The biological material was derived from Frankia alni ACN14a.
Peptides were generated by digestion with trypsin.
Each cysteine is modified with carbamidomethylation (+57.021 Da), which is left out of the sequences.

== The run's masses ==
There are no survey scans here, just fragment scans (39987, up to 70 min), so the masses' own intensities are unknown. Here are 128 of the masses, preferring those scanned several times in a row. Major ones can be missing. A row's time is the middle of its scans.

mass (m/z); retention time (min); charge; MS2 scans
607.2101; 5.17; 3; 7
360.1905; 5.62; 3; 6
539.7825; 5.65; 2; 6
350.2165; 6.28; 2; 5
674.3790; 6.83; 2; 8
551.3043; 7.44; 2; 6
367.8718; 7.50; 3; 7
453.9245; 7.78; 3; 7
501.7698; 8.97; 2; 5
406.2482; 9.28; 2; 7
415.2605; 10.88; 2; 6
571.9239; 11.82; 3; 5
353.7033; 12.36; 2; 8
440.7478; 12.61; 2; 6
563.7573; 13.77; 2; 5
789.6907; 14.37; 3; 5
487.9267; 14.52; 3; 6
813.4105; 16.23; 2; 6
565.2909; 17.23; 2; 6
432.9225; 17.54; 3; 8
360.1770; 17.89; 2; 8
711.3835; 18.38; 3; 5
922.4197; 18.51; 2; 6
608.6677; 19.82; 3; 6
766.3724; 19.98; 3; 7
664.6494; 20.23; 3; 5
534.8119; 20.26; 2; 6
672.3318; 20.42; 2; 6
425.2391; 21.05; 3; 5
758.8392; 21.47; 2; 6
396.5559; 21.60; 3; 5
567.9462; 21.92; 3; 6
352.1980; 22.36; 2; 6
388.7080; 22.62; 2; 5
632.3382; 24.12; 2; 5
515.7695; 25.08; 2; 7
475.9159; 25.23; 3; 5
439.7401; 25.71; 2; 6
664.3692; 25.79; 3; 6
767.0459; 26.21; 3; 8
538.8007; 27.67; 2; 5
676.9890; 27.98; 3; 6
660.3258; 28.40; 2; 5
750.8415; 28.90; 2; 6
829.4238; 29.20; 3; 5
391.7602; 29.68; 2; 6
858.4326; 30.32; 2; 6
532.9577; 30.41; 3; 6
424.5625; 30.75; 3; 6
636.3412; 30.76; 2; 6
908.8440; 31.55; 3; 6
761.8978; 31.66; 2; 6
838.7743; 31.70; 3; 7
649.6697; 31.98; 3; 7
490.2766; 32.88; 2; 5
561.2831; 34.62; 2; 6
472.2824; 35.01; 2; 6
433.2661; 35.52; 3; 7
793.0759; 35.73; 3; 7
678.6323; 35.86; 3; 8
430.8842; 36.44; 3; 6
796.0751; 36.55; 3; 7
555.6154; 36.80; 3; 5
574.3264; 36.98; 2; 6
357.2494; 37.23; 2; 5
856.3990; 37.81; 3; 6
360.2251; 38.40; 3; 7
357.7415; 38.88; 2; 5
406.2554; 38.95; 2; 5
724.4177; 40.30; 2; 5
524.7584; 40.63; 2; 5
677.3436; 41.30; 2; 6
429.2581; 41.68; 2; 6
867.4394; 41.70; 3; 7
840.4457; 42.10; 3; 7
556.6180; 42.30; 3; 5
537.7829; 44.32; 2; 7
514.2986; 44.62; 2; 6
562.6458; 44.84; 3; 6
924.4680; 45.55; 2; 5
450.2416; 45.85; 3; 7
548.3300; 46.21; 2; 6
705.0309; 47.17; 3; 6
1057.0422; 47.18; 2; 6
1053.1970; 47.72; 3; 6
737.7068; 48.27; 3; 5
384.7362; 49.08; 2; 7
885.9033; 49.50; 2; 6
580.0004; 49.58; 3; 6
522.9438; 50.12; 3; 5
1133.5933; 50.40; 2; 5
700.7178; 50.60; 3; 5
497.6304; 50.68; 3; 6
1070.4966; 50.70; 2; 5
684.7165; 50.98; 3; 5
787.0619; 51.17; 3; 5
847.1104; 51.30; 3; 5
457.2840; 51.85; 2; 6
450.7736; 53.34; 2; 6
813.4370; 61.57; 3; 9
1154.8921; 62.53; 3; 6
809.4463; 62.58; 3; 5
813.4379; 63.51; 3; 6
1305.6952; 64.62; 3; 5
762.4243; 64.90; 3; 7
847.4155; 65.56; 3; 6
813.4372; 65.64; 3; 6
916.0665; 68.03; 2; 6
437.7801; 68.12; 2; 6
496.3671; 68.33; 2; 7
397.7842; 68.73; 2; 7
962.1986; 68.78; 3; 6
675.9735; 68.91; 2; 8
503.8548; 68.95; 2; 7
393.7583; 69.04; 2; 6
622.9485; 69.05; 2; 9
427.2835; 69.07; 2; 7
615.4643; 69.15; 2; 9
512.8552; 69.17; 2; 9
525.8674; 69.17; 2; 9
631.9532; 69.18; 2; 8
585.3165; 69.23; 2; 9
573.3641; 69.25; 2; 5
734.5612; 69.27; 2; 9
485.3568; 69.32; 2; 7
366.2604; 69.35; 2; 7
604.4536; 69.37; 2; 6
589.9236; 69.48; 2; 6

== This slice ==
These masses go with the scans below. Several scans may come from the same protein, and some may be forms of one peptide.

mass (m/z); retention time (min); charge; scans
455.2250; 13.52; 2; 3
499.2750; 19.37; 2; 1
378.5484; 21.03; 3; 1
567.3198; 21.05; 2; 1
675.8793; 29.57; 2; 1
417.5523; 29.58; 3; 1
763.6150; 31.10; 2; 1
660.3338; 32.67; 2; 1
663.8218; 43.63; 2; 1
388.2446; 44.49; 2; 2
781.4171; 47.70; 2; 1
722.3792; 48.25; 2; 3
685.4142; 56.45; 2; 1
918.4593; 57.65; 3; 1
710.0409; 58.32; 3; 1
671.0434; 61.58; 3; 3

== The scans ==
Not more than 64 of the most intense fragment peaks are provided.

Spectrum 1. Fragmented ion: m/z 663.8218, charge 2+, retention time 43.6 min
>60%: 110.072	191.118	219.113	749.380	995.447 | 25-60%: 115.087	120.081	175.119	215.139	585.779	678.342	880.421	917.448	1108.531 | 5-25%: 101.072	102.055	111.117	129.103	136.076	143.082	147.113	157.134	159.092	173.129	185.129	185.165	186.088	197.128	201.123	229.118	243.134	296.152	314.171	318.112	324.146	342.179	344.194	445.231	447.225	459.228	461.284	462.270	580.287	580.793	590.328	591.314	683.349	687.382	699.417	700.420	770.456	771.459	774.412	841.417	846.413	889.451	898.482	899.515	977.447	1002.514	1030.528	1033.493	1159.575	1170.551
Assigned peaks: 175.119 = y1 | 462.270 = y4 | 591.314 = y5 | 678.342 = y6 | 749.380 = y7 | 880.421 = y8 | 995.447 = y9 | 1108.531 = y10 | 219.113 = b2 | 447.225 = b4 | 191.118 = a2 | 173.129 = internal TV-CO | 201.123 = internal TV | 229.118 = internal ID | 318.112 = internal DMA | 102.055 = immonium E | 120.081 = immonium F
Match: AFIDMASESTVR
How sure: confident
From: ABC transporter ATP-binding subunit (FRAAL6619, Q0RBE4)

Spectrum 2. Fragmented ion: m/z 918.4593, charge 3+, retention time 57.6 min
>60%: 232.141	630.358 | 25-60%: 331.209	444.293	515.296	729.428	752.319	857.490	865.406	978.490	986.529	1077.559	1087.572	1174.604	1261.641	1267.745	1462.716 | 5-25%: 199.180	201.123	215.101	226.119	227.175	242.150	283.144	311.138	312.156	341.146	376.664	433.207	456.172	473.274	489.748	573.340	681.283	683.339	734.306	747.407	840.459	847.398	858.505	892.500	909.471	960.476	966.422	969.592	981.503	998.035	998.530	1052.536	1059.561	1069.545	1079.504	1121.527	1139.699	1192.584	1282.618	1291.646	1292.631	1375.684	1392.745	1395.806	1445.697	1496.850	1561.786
Assigned peaks: 232.141 = y2 | 331.209 = y3 | 444.293 = y4 | 573.340 = y5 | 630.358 = y6 | 729.428 = y7 | 857.490 = y8 | 986.529 = y9 | 1087.572 = y10 | 1174.604 = y11 | 1261.641 = y12 | 1375.684 = y13 | 1462.716 = y14 | 1561.786 = y15 | 215.101 = b2 | 312.156 = b3 | 966.422 = b11 | 1079.504 = b12 | 1192.584 = b13 | 1291.646 = b14 | 840.459 = y8-NH3 | 1445.697 = y14-NH3 | 199.180 = internal LL-CO | 226.119 = internal PAG | 227.175 = internal LL | 341.146 = internal PAGD | 456.172 = internal PAGDD
Match: DVPAGDDGPAALLVSNSSTEQVGELVGR
How sure: confident
From: ABC transporter ATP-binding subunit (FRAAL6619, Q0RBE4)

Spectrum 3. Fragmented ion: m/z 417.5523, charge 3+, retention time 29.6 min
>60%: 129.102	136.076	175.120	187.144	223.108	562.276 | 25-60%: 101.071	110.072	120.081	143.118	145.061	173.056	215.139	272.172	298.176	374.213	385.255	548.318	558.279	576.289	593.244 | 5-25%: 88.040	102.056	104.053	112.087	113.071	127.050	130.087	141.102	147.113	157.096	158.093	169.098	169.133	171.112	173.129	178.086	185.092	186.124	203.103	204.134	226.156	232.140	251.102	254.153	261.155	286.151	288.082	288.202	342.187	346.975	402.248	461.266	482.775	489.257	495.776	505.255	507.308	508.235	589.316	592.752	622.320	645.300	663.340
Assigned peaks: 175.120 = y1 | 374.213 = y3 | 505.255 = y4 | 562.276 = y5 | 342.187 = b4 | 489.257 = b5 | 576.289 = b6 | 158.093 = y1-NH3 | 286.151 = y2-NH3 | 558.279 = b6-H2O | 101.071 = immonium Q | 104.053 = immonium M | 112.087 = immonium R-NH3 | 120.081 = immonium F
Match: RAGGFSLGMAQR
How sure: confident
From: ABC transporter ATP-binding subunit (FRAAL6619, Q0RBE4)

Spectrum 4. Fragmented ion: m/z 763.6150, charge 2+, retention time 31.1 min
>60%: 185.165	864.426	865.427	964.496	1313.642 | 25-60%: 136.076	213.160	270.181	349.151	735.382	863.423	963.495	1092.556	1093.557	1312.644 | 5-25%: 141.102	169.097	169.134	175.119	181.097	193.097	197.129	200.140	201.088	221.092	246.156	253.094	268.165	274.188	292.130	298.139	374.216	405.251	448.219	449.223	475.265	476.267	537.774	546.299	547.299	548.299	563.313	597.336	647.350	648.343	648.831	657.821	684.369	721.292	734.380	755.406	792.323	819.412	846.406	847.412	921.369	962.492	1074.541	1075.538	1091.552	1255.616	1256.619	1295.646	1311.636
Assigned peaks: no assignments
Match: unidentified

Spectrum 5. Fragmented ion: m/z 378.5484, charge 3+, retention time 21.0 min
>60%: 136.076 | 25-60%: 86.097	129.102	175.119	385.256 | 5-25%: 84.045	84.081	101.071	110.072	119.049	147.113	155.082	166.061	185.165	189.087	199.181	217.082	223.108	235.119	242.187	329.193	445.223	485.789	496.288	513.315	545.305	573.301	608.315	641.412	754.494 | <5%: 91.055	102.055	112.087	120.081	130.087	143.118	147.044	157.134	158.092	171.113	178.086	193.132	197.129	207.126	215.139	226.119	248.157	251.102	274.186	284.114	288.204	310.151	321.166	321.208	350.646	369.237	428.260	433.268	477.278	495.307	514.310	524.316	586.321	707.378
Assigned peaks: 175.119 = y1 | 288.204 = y2 | 385.256 = y3 | 193.132 = y3^2 | 513.315 = y4 | 641.412 = y5 | 321.208 = y5^2 | 754.494 = y6 | 485.789 = y8^2 | 251.102 = b2 | 158.092 = y1-NH3 | 495.307 = y4-H2O | 496.288 = y4-NH3 | 369.237 = y6-NH3^2 | 433.268 = y7-H2O^2 | 477.278 = y8-NH3^2 | 223.108 = a2 | 189.087 = internal SE-CO | 217.082 = internal SE | 226.119 = internal QP | 242.187 = internal LK | 84.045 = immonium E-H2O | 84.081 = immonium K-NH3 | 86.097 = immonium L/I | 101.071 = immonium Q | 102.055 = immonium E | 112.087 = immonium R-NH3 | 136.076 = immonium Y
Match: YSELKQPLR
How sure: confident
From: ABC transporter ATP-binding subunit (FRAAL6619, Q0RBE4)
Another precursor seems to contribute: THAIGQVVPGR, charge 3, m/z 378.88; its peaks: 310.151 = b3 | 329.193 = y3 | 428.260 = y4 | 608.315 = b6

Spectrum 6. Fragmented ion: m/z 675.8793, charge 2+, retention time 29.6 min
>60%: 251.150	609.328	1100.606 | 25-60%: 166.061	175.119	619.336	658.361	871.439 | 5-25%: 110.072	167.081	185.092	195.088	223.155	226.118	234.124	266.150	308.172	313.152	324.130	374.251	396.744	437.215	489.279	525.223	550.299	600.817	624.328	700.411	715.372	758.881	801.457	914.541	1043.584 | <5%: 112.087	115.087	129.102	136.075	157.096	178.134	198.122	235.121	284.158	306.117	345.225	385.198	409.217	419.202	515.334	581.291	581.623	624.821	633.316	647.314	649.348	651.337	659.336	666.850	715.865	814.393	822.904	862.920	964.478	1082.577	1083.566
Assigned peaks: 175.119 = y1 | 345.225 = y3 | 515.334 = y5 | 700.411 = y7 | 801.457 = y8 | 914.541 = y9 | 1043.584 = y10 | 1100.606 = y11 | 619.336 = y12^2 | 251.150 = b2 | 308.172 = b3 | 437.215 = b4 | 550.299 = b5 | 419.202 = b4-H2O | 223.155 = a2 | 409.217 = a4 | 195.088 = internal HG | 306.117 = internal HGE-H2O | 324.130 = internal HGE | 110.072 = immonium H | 112.087 = immonium R-NH3
Match: LHGELTGQGLAVR
How sure: confident
From: ABC transporter ATP-binding subunit (FRAAL6619, Q0RBE4)

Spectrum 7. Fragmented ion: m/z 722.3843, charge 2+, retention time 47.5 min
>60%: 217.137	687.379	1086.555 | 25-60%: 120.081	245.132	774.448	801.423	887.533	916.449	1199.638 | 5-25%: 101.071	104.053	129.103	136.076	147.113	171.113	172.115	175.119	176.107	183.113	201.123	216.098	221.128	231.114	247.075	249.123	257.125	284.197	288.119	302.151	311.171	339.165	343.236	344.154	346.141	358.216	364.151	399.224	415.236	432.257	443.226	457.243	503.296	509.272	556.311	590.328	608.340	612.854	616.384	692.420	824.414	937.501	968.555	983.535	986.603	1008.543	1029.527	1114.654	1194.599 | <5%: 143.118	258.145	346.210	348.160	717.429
Assigned peaks: 175.119 = y1 | 432.257 = y4 | 503.296 = y5 | 590.328 = y6 | 687.379 = y7 | 801.423 = y8 | 916.449 = y9 | 1029.527 = y10 | 1086.555 = y11 | 1199.638 = y12 | 245.132 = b2 | 358.216 = b3 | 415.236 = b4 | 217.137 = a2 | 143.118 = internal LG-CO | 171.113 = internal LG | 183.113 = internal TV-H2O | 201.123 = internal TV | 216.098 = internal SAG | 258.145 = internal GTV | 284.197 = internal ILG | 399.224 = internal LGLD | 104.053 = immonium M
Match: MILGLDNPSAGTVR
How sure: confident
From: ABC transporter ATP-binding subunit (FRAAL6619, Q0RBE4)
Another precursor seems to contribute: FTDAALTDVSFQK, charge 2, m/z 721.86; its peaks: 147.113 = y1 | 249.123 = b2 | 364.151 = b3 | 509.272 = y4 | 608.340 = y5 | 824.414 = y7 | 937.501 = y8 | 1008.543 = y9 | 1194.599 = y11

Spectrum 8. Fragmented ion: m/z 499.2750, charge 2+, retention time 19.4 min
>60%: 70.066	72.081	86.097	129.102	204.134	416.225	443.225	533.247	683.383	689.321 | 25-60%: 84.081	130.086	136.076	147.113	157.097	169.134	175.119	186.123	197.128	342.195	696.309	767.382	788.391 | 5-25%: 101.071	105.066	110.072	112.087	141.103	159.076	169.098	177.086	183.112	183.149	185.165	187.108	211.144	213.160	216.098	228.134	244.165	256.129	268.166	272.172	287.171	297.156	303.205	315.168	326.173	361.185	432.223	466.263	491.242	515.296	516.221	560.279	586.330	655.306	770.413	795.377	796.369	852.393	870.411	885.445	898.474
Assigned peaks: 175.119 = y1 | 416.225 = y4 | 515.296 = y5 | 586.330 = y6 | 683.383 = y7 | 342.195 = y7^2 | 770.413 = y8 | 898.474 = y10 | 157.097 = b2 | 228.134 = b3 | 315.168 = b4 | 297.156 = b4-H2O | 129.102 = a2 | 287.171 = a4 | 216.098 = internal GAS | 256.129 = internal ASP | 268.166 = internal PAV | 70.066 = immonium P | 72.081 = immonium V | 112.087 = immonium R-NH3
Match: VGASPAVPSGR
How sure: confident
From: Lysine decarboxylase family protein (FRAAL6100, Q0RCV0)
Another precursor seems to contribute: RFNDYVGK, charge 2, m/z 499.76; its peaks: 147.113 = y1 | 204.134 = y2 | 303.205 = y3 | 466.263 = y4 | 533.247 = b4 | 696.309 = b5 | 795.377 = b6

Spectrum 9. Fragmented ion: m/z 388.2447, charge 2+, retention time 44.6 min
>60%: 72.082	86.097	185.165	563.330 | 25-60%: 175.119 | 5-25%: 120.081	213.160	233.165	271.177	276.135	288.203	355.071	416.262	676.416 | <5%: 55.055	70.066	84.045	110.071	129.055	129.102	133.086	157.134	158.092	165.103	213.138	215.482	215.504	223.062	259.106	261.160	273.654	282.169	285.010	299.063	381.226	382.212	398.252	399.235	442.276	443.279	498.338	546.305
Assigned peaks: 175.119 = y1 | 416.262 = y4 | 563.330 = y5 | 282.169 = y5^2 | 676.416 = y6 | 213.160 = b2 | 158.092 = y1-NH3 | 398.252 = y4-H2O | 399.235 = y4-NH3 | 546.305 = y5-NH3 | 273.654 = y5-NH3^2 | 185.165 = a2 | 233.165 = internal IF-CO | 261.160 = internal IF | 72.082 = immonium V | 86.097 = immonium L/I | 120.081 = immonium F
Match: VIFIAGR
How sure: doubtful
Next best: VIIFAGR (doubtful)

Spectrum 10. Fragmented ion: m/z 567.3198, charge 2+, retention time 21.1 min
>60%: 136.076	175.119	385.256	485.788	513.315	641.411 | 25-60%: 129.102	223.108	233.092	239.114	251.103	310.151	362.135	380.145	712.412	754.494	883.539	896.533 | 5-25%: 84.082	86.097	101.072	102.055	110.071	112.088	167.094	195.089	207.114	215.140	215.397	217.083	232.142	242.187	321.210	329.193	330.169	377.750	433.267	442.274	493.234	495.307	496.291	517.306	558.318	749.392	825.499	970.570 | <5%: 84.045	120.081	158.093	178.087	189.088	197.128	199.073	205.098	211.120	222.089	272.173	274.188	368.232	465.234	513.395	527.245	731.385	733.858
Same neutral mass as scan 5, in a different charge state and at about the same time. Shared peaks include that scan's b2, y1, y3, y4, y5, y5^2, y6 and y8^2.
Assigned peaks: 175.119 = y1 | 385.256 = y3 | 513.315 = y4 | 641.411 = y5 | 321.210 = y5^2 | 754.494 = y6 | 377.750 = y6^2 | 883.539 = y7 | 442.274 = y7^2 | 970.570 = y8 | 485.788 = y8^2 | 251.103 = b2 | 380.145 = b3 | 493.234 = b4 | 158.093 = y1-NH3 | 368.232 = y3-NH3 | 495.307 = y4-H2O | 496.291 = y4-NH3 | 433.267 = y7-H2O^2 | 233.092 = b2-H2O | 362.135 = b3-H2O | 223.108 = a2 | 465.234 = a4 | 558.318 = parent-H2O^2 | 189.088 = internal SE-CO | 199.073 = internal SE-H2O | 217.083 = internal SE | 242.187 = internal LK | 330.169 = internal SEL | 84.045 = immonium E-H2O | 84.082 = immonium K-NH3 | 86.097 = immonium L/I | 101.072 = immonium Q | 102.055 = immonium E | 112.088 = immonium R-NH3 | 136.076 = immonium Y
Match: YSELKQPLR
How sure: confident
From: ABC transporter ATP-binding subunit (FRAAL6619, Q0RBE4)
Another precursor seems to contribute: THAIGQVVPGR, charge 2, m/z 567.82; its peaks: 232.142 = y2 | 239.114 = b2 | 310.151 = b3 | 329.193 = y3 | 712.412 = y7 | 825.499 = y8 | 896.533 = y9

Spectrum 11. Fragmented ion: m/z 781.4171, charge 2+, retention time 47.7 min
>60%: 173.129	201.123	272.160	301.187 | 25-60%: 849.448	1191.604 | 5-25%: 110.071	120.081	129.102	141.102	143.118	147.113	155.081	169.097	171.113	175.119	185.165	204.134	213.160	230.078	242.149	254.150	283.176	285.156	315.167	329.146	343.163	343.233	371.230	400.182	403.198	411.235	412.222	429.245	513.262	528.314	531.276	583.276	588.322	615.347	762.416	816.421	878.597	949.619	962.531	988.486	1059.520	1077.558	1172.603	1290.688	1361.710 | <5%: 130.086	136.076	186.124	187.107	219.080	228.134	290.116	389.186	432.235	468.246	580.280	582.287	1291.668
Assigned peaks: 147.113 = y1 | 204.134 = y2 | 301.187 = y3 | 429.245 = y4 | 528.314 = y5 | 615.347 = y6 | 762.416 = y7 | 849.448 = y8 | 962.531 = y9 | 1077.558 = y10 | 1191.604 = y11 | 1361.710 = y13 | 201.123 = b2 | 272.160 = b3 | 371.230 = b4 | 129.102 = y1-H2O | 130.086 = y1-NH3 | 186.124 = y2-H2O | 187.107 = y2-NH3 | 283.176 = y3-H2O | 411.235 = y4-H2O | 412.222 = y4-NH3 | 254.150 = b3-H2O | 468.246 = b5-NH3 | 582.287 = b6-H2O | 583.276 = b6-NH3 | 173.129 = a2 | 343.233 = a4 | 143.118 = internal VA-CO | 155.081 = internal PG | 171.113 = internal VA | 228.134 = internal VQ | 230.078 = internal ND | 285.156 = internal AVN | 315.167 = internal SVQ | 329.146 = internal VND | 343.163 = internal NDL | 400.182 = internal AVND | 120.081 = immonium F
Match: TVAVNDLSFSVQPGK
How sure: confident
From: ABC transporter ATP-binding subunit (FRAAL6619, Q0RBE4)

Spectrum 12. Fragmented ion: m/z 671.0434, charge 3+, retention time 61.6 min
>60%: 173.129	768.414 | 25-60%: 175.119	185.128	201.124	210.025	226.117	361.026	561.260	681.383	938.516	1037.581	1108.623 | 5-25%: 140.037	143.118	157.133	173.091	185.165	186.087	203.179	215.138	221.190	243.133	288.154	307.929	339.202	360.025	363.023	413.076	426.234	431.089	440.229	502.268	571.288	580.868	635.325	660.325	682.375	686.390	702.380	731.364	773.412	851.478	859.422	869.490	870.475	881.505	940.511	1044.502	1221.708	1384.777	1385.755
Assigned peaks: no assignments
Match: none found
Some peaks fit a peptide that may have been co-isolated: TVSPQLYIAVGISGAIQHR, charge 3, m/z 670.71; its peaks: 175.119 = y1 | 201.124 = b2 | 288.154 = b3 | 681.383 = y6 | 768.414 = y7 | 938.516 = y9 | 1037.581 = y10 | 1108.623 = y11 | 1221.708 = y12 | 1384.777 = y13

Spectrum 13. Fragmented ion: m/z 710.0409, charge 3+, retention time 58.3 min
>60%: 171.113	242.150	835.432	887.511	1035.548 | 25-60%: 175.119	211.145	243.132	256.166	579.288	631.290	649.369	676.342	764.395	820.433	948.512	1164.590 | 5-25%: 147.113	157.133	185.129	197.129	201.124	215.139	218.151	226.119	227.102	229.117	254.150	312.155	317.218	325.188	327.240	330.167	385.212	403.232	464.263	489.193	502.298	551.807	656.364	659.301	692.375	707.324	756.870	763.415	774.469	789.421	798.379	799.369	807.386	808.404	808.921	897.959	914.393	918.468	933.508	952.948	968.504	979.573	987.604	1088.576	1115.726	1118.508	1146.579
Assigned peaks: 175.119 = y1 | 579.288 = y4 | 676.342 = y5 | 789.421 = y6 | 918.468 = y7 | 1088.576 = y9
Match: GAQEAGGLSVGLGIELPFEQR
How sure: fairly confident
From: Lysine decarboxylase family protein (FRAAL6100, Q0RCV0)

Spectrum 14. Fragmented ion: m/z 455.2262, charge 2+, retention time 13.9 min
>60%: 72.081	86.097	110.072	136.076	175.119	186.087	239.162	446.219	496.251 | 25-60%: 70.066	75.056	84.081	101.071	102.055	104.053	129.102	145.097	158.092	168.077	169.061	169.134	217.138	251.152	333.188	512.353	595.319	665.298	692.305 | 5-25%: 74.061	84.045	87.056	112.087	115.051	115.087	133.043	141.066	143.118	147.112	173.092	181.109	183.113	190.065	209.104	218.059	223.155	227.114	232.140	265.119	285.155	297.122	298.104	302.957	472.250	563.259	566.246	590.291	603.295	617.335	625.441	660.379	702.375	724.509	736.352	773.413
Assigned peaks: 175.119 = y1 | 232.140 = y2 | 333.188 = y3 | 496.251 = y4 | 595.319 = y5 | 186.087 = b2 | 168.077 = b2-H2O | 169.061 = b2-NH3 | 297.122 = b3-H2O | 298.104 = b3-NH3 | 101.071 = a1 | 158.092 = a2 | 446.219 = parent-H2O^2 | 72.081 = immonium V | 74.061 = immonium T | 84.045 = immonium E-H2O | 102.055 = immonium E | 112.087 = immonium R-NH3 | 136.076 = immonium Y
Match: QGEVYTGR
How sure: confident
From: P-loop ATPase (FRAAL0809, Q0RSI4)

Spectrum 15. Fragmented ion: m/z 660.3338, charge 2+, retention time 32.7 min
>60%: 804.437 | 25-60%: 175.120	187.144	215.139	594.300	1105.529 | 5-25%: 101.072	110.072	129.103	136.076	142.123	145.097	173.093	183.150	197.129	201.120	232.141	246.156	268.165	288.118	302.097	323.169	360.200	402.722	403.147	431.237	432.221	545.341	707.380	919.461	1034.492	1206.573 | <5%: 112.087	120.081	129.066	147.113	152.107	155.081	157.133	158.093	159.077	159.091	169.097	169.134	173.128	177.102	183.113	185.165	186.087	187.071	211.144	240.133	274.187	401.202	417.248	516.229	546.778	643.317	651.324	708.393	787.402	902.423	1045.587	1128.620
Assigned peaks: 175.120 = y1 | 232.141 = y2 | 360.200 = y3 | 431.237 = y4 | 594.300 = y5 | 707.380 = y6 | 804.437 = y7 | 402.722 = y7^2 | 919.461 = y8 | 1034.492 = y9 | 1105.529 = y10 | 1206.573 = y11 | 215.139 = b2 | 401.202 = b4 | 516.229 = b5 | 158.093 = y1-NH3 | 787.402 = y7-NH3 | 197.129 = b2-H2O | 268.165 = b3-H2O | 187.144 = a2 | 651.324 = parent-H2O^2 | 145.097 = internal TA-CO | 155.081 = internal TA-H2O | 159.077 = internal AD-CO | 173.093 = internal TA | 183.150 = internal PI-CO | 186.087 = internal QG | 187.071 = internal AD | 211.144 = internal PI | 288.118 = internal TAD | 302.097 = internal ADD | 403.147 = internal TADD | 101.072 = immonium Q | 112.087 = immonium R-NH3 | 136.076 = immonium Y
Match: ITADDPIYAQGR
How sure: confident
From: Lysine decarboxylase family protein (FRAAL6100, Q0RCV0)

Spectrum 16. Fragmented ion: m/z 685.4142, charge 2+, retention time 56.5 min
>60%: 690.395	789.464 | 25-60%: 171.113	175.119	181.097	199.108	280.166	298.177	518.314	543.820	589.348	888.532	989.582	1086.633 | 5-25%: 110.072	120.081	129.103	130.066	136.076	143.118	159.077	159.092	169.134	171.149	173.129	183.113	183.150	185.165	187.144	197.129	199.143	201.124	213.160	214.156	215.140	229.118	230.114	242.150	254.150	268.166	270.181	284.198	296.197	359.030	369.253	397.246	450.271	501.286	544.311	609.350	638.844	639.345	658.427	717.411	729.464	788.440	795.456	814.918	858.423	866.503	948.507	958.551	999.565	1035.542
Assigned peaks: 175.119 = y1 | 518.314 = y4 | 589.348 = y5 | 690.395 = y6 | 789.464 = y7 | 888.532 = y8 | 989.582 = y9 | 1086.633 = y10 | 543.820 = y10^2 | 171.113 = b2 | 284.198 = b3 | 501.286 = y4-NH3 | 143.118 = a2 | 171.149 = internal VV-CO | 173.129 = internal TV-CO | 181.097 = internal PT-H2O | 183.113 = internal TV-H2O | 199.108 = internal PT | 199.143 = internal VV | 201.124 = internal TV | 268.166 = internal GLP | 280.166 = internal PTV-H2O | 298.177 = internal PTV | 397.246 = internal PTVV | 120.081 = immonium F
Match: LGLPTVVTAPFVR
How sure: confident
From: P-loop ATPase (FRAAL0809, Q0RSI4)

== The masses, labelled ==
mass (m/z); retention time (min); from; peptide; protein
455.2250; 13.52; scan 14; QGEVYTGR; P-loop ATPase (Q0RSI4)
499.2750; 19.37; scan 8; VGASPAVPSGR; Lysine decarboxylase family protein (Q0RCV0)
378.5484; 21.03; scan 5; YSELKQPLR; ABC transporter ATP-binding subunit (Q0RBE4)
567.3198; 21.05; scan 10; YSELKQPLR; ABC transporter ATP-binding subunit (Q0RBE4)
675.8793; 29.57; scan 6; LHGELTGQGLAVR; ABC transporter ATP-binding subunit (Q0RBE4)
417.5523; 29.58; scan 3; RAGGFSLGMAQR; ABC transporter ATP-binding subunit (Q0RBE4)
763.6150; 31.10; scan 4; not assigned; -
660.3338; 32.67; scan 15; ITADDPIYAQGR; Lysine decarboxylase family protein (Q0RCV0)
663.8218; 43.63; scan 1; AFIDMASESTVR; ABC transporter ATP-binding subunit (Q0RBE4)
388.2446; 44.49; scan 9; VIFIAGR (only a guess); -
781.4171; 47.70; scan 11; TVAVNDLSFSVQPGK; ABC transporter ATP-binding subunit (Q0RBE4)
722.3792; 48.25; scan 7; MILGLDNPSAGTVR; ABC transporter ATP-binding subunit (Q0RBE4)
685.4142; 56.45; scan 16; LGLPTVVTAPFVR; P-loop ATPase (Q0RSI4)
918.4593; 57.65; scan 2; DVPAGDDGPAALLVSNSSTEQVGELVGR; ABC transporter ATP-binding subunit (Q0RBE4)
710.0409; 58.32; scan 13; GAQEAGGLSVGLGIELPFEQR; Lysine decarboxylase family protein (Q0RCV0)
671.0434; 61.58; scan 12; not assigned; -

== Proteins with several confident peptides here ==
- Scans 1, 2, 3, 5, 6, 7, 10 and 11: 7 peptides of ABC transporter ATP-binding subunit (FRAAL6619, Q0RBE4). These scans cover residues 14-28, 46-59, 65-73, 124-135, 213-224 and 233-273 of its 346 residues.
- Scans 8, 13 and 15: 3 peptides of Lysine decarboxylase family protein (FRAAL6100, Q0RCV0). These scans cover residues 52-62, 138-149 and 177-197 of its 319 residues.
- Scans 14 and 16: 2 peptides of P-loop ATPase (FRAAL0809, Q0RSI4). These scans cover residues 244-251 and 270-282 of its 380 residues.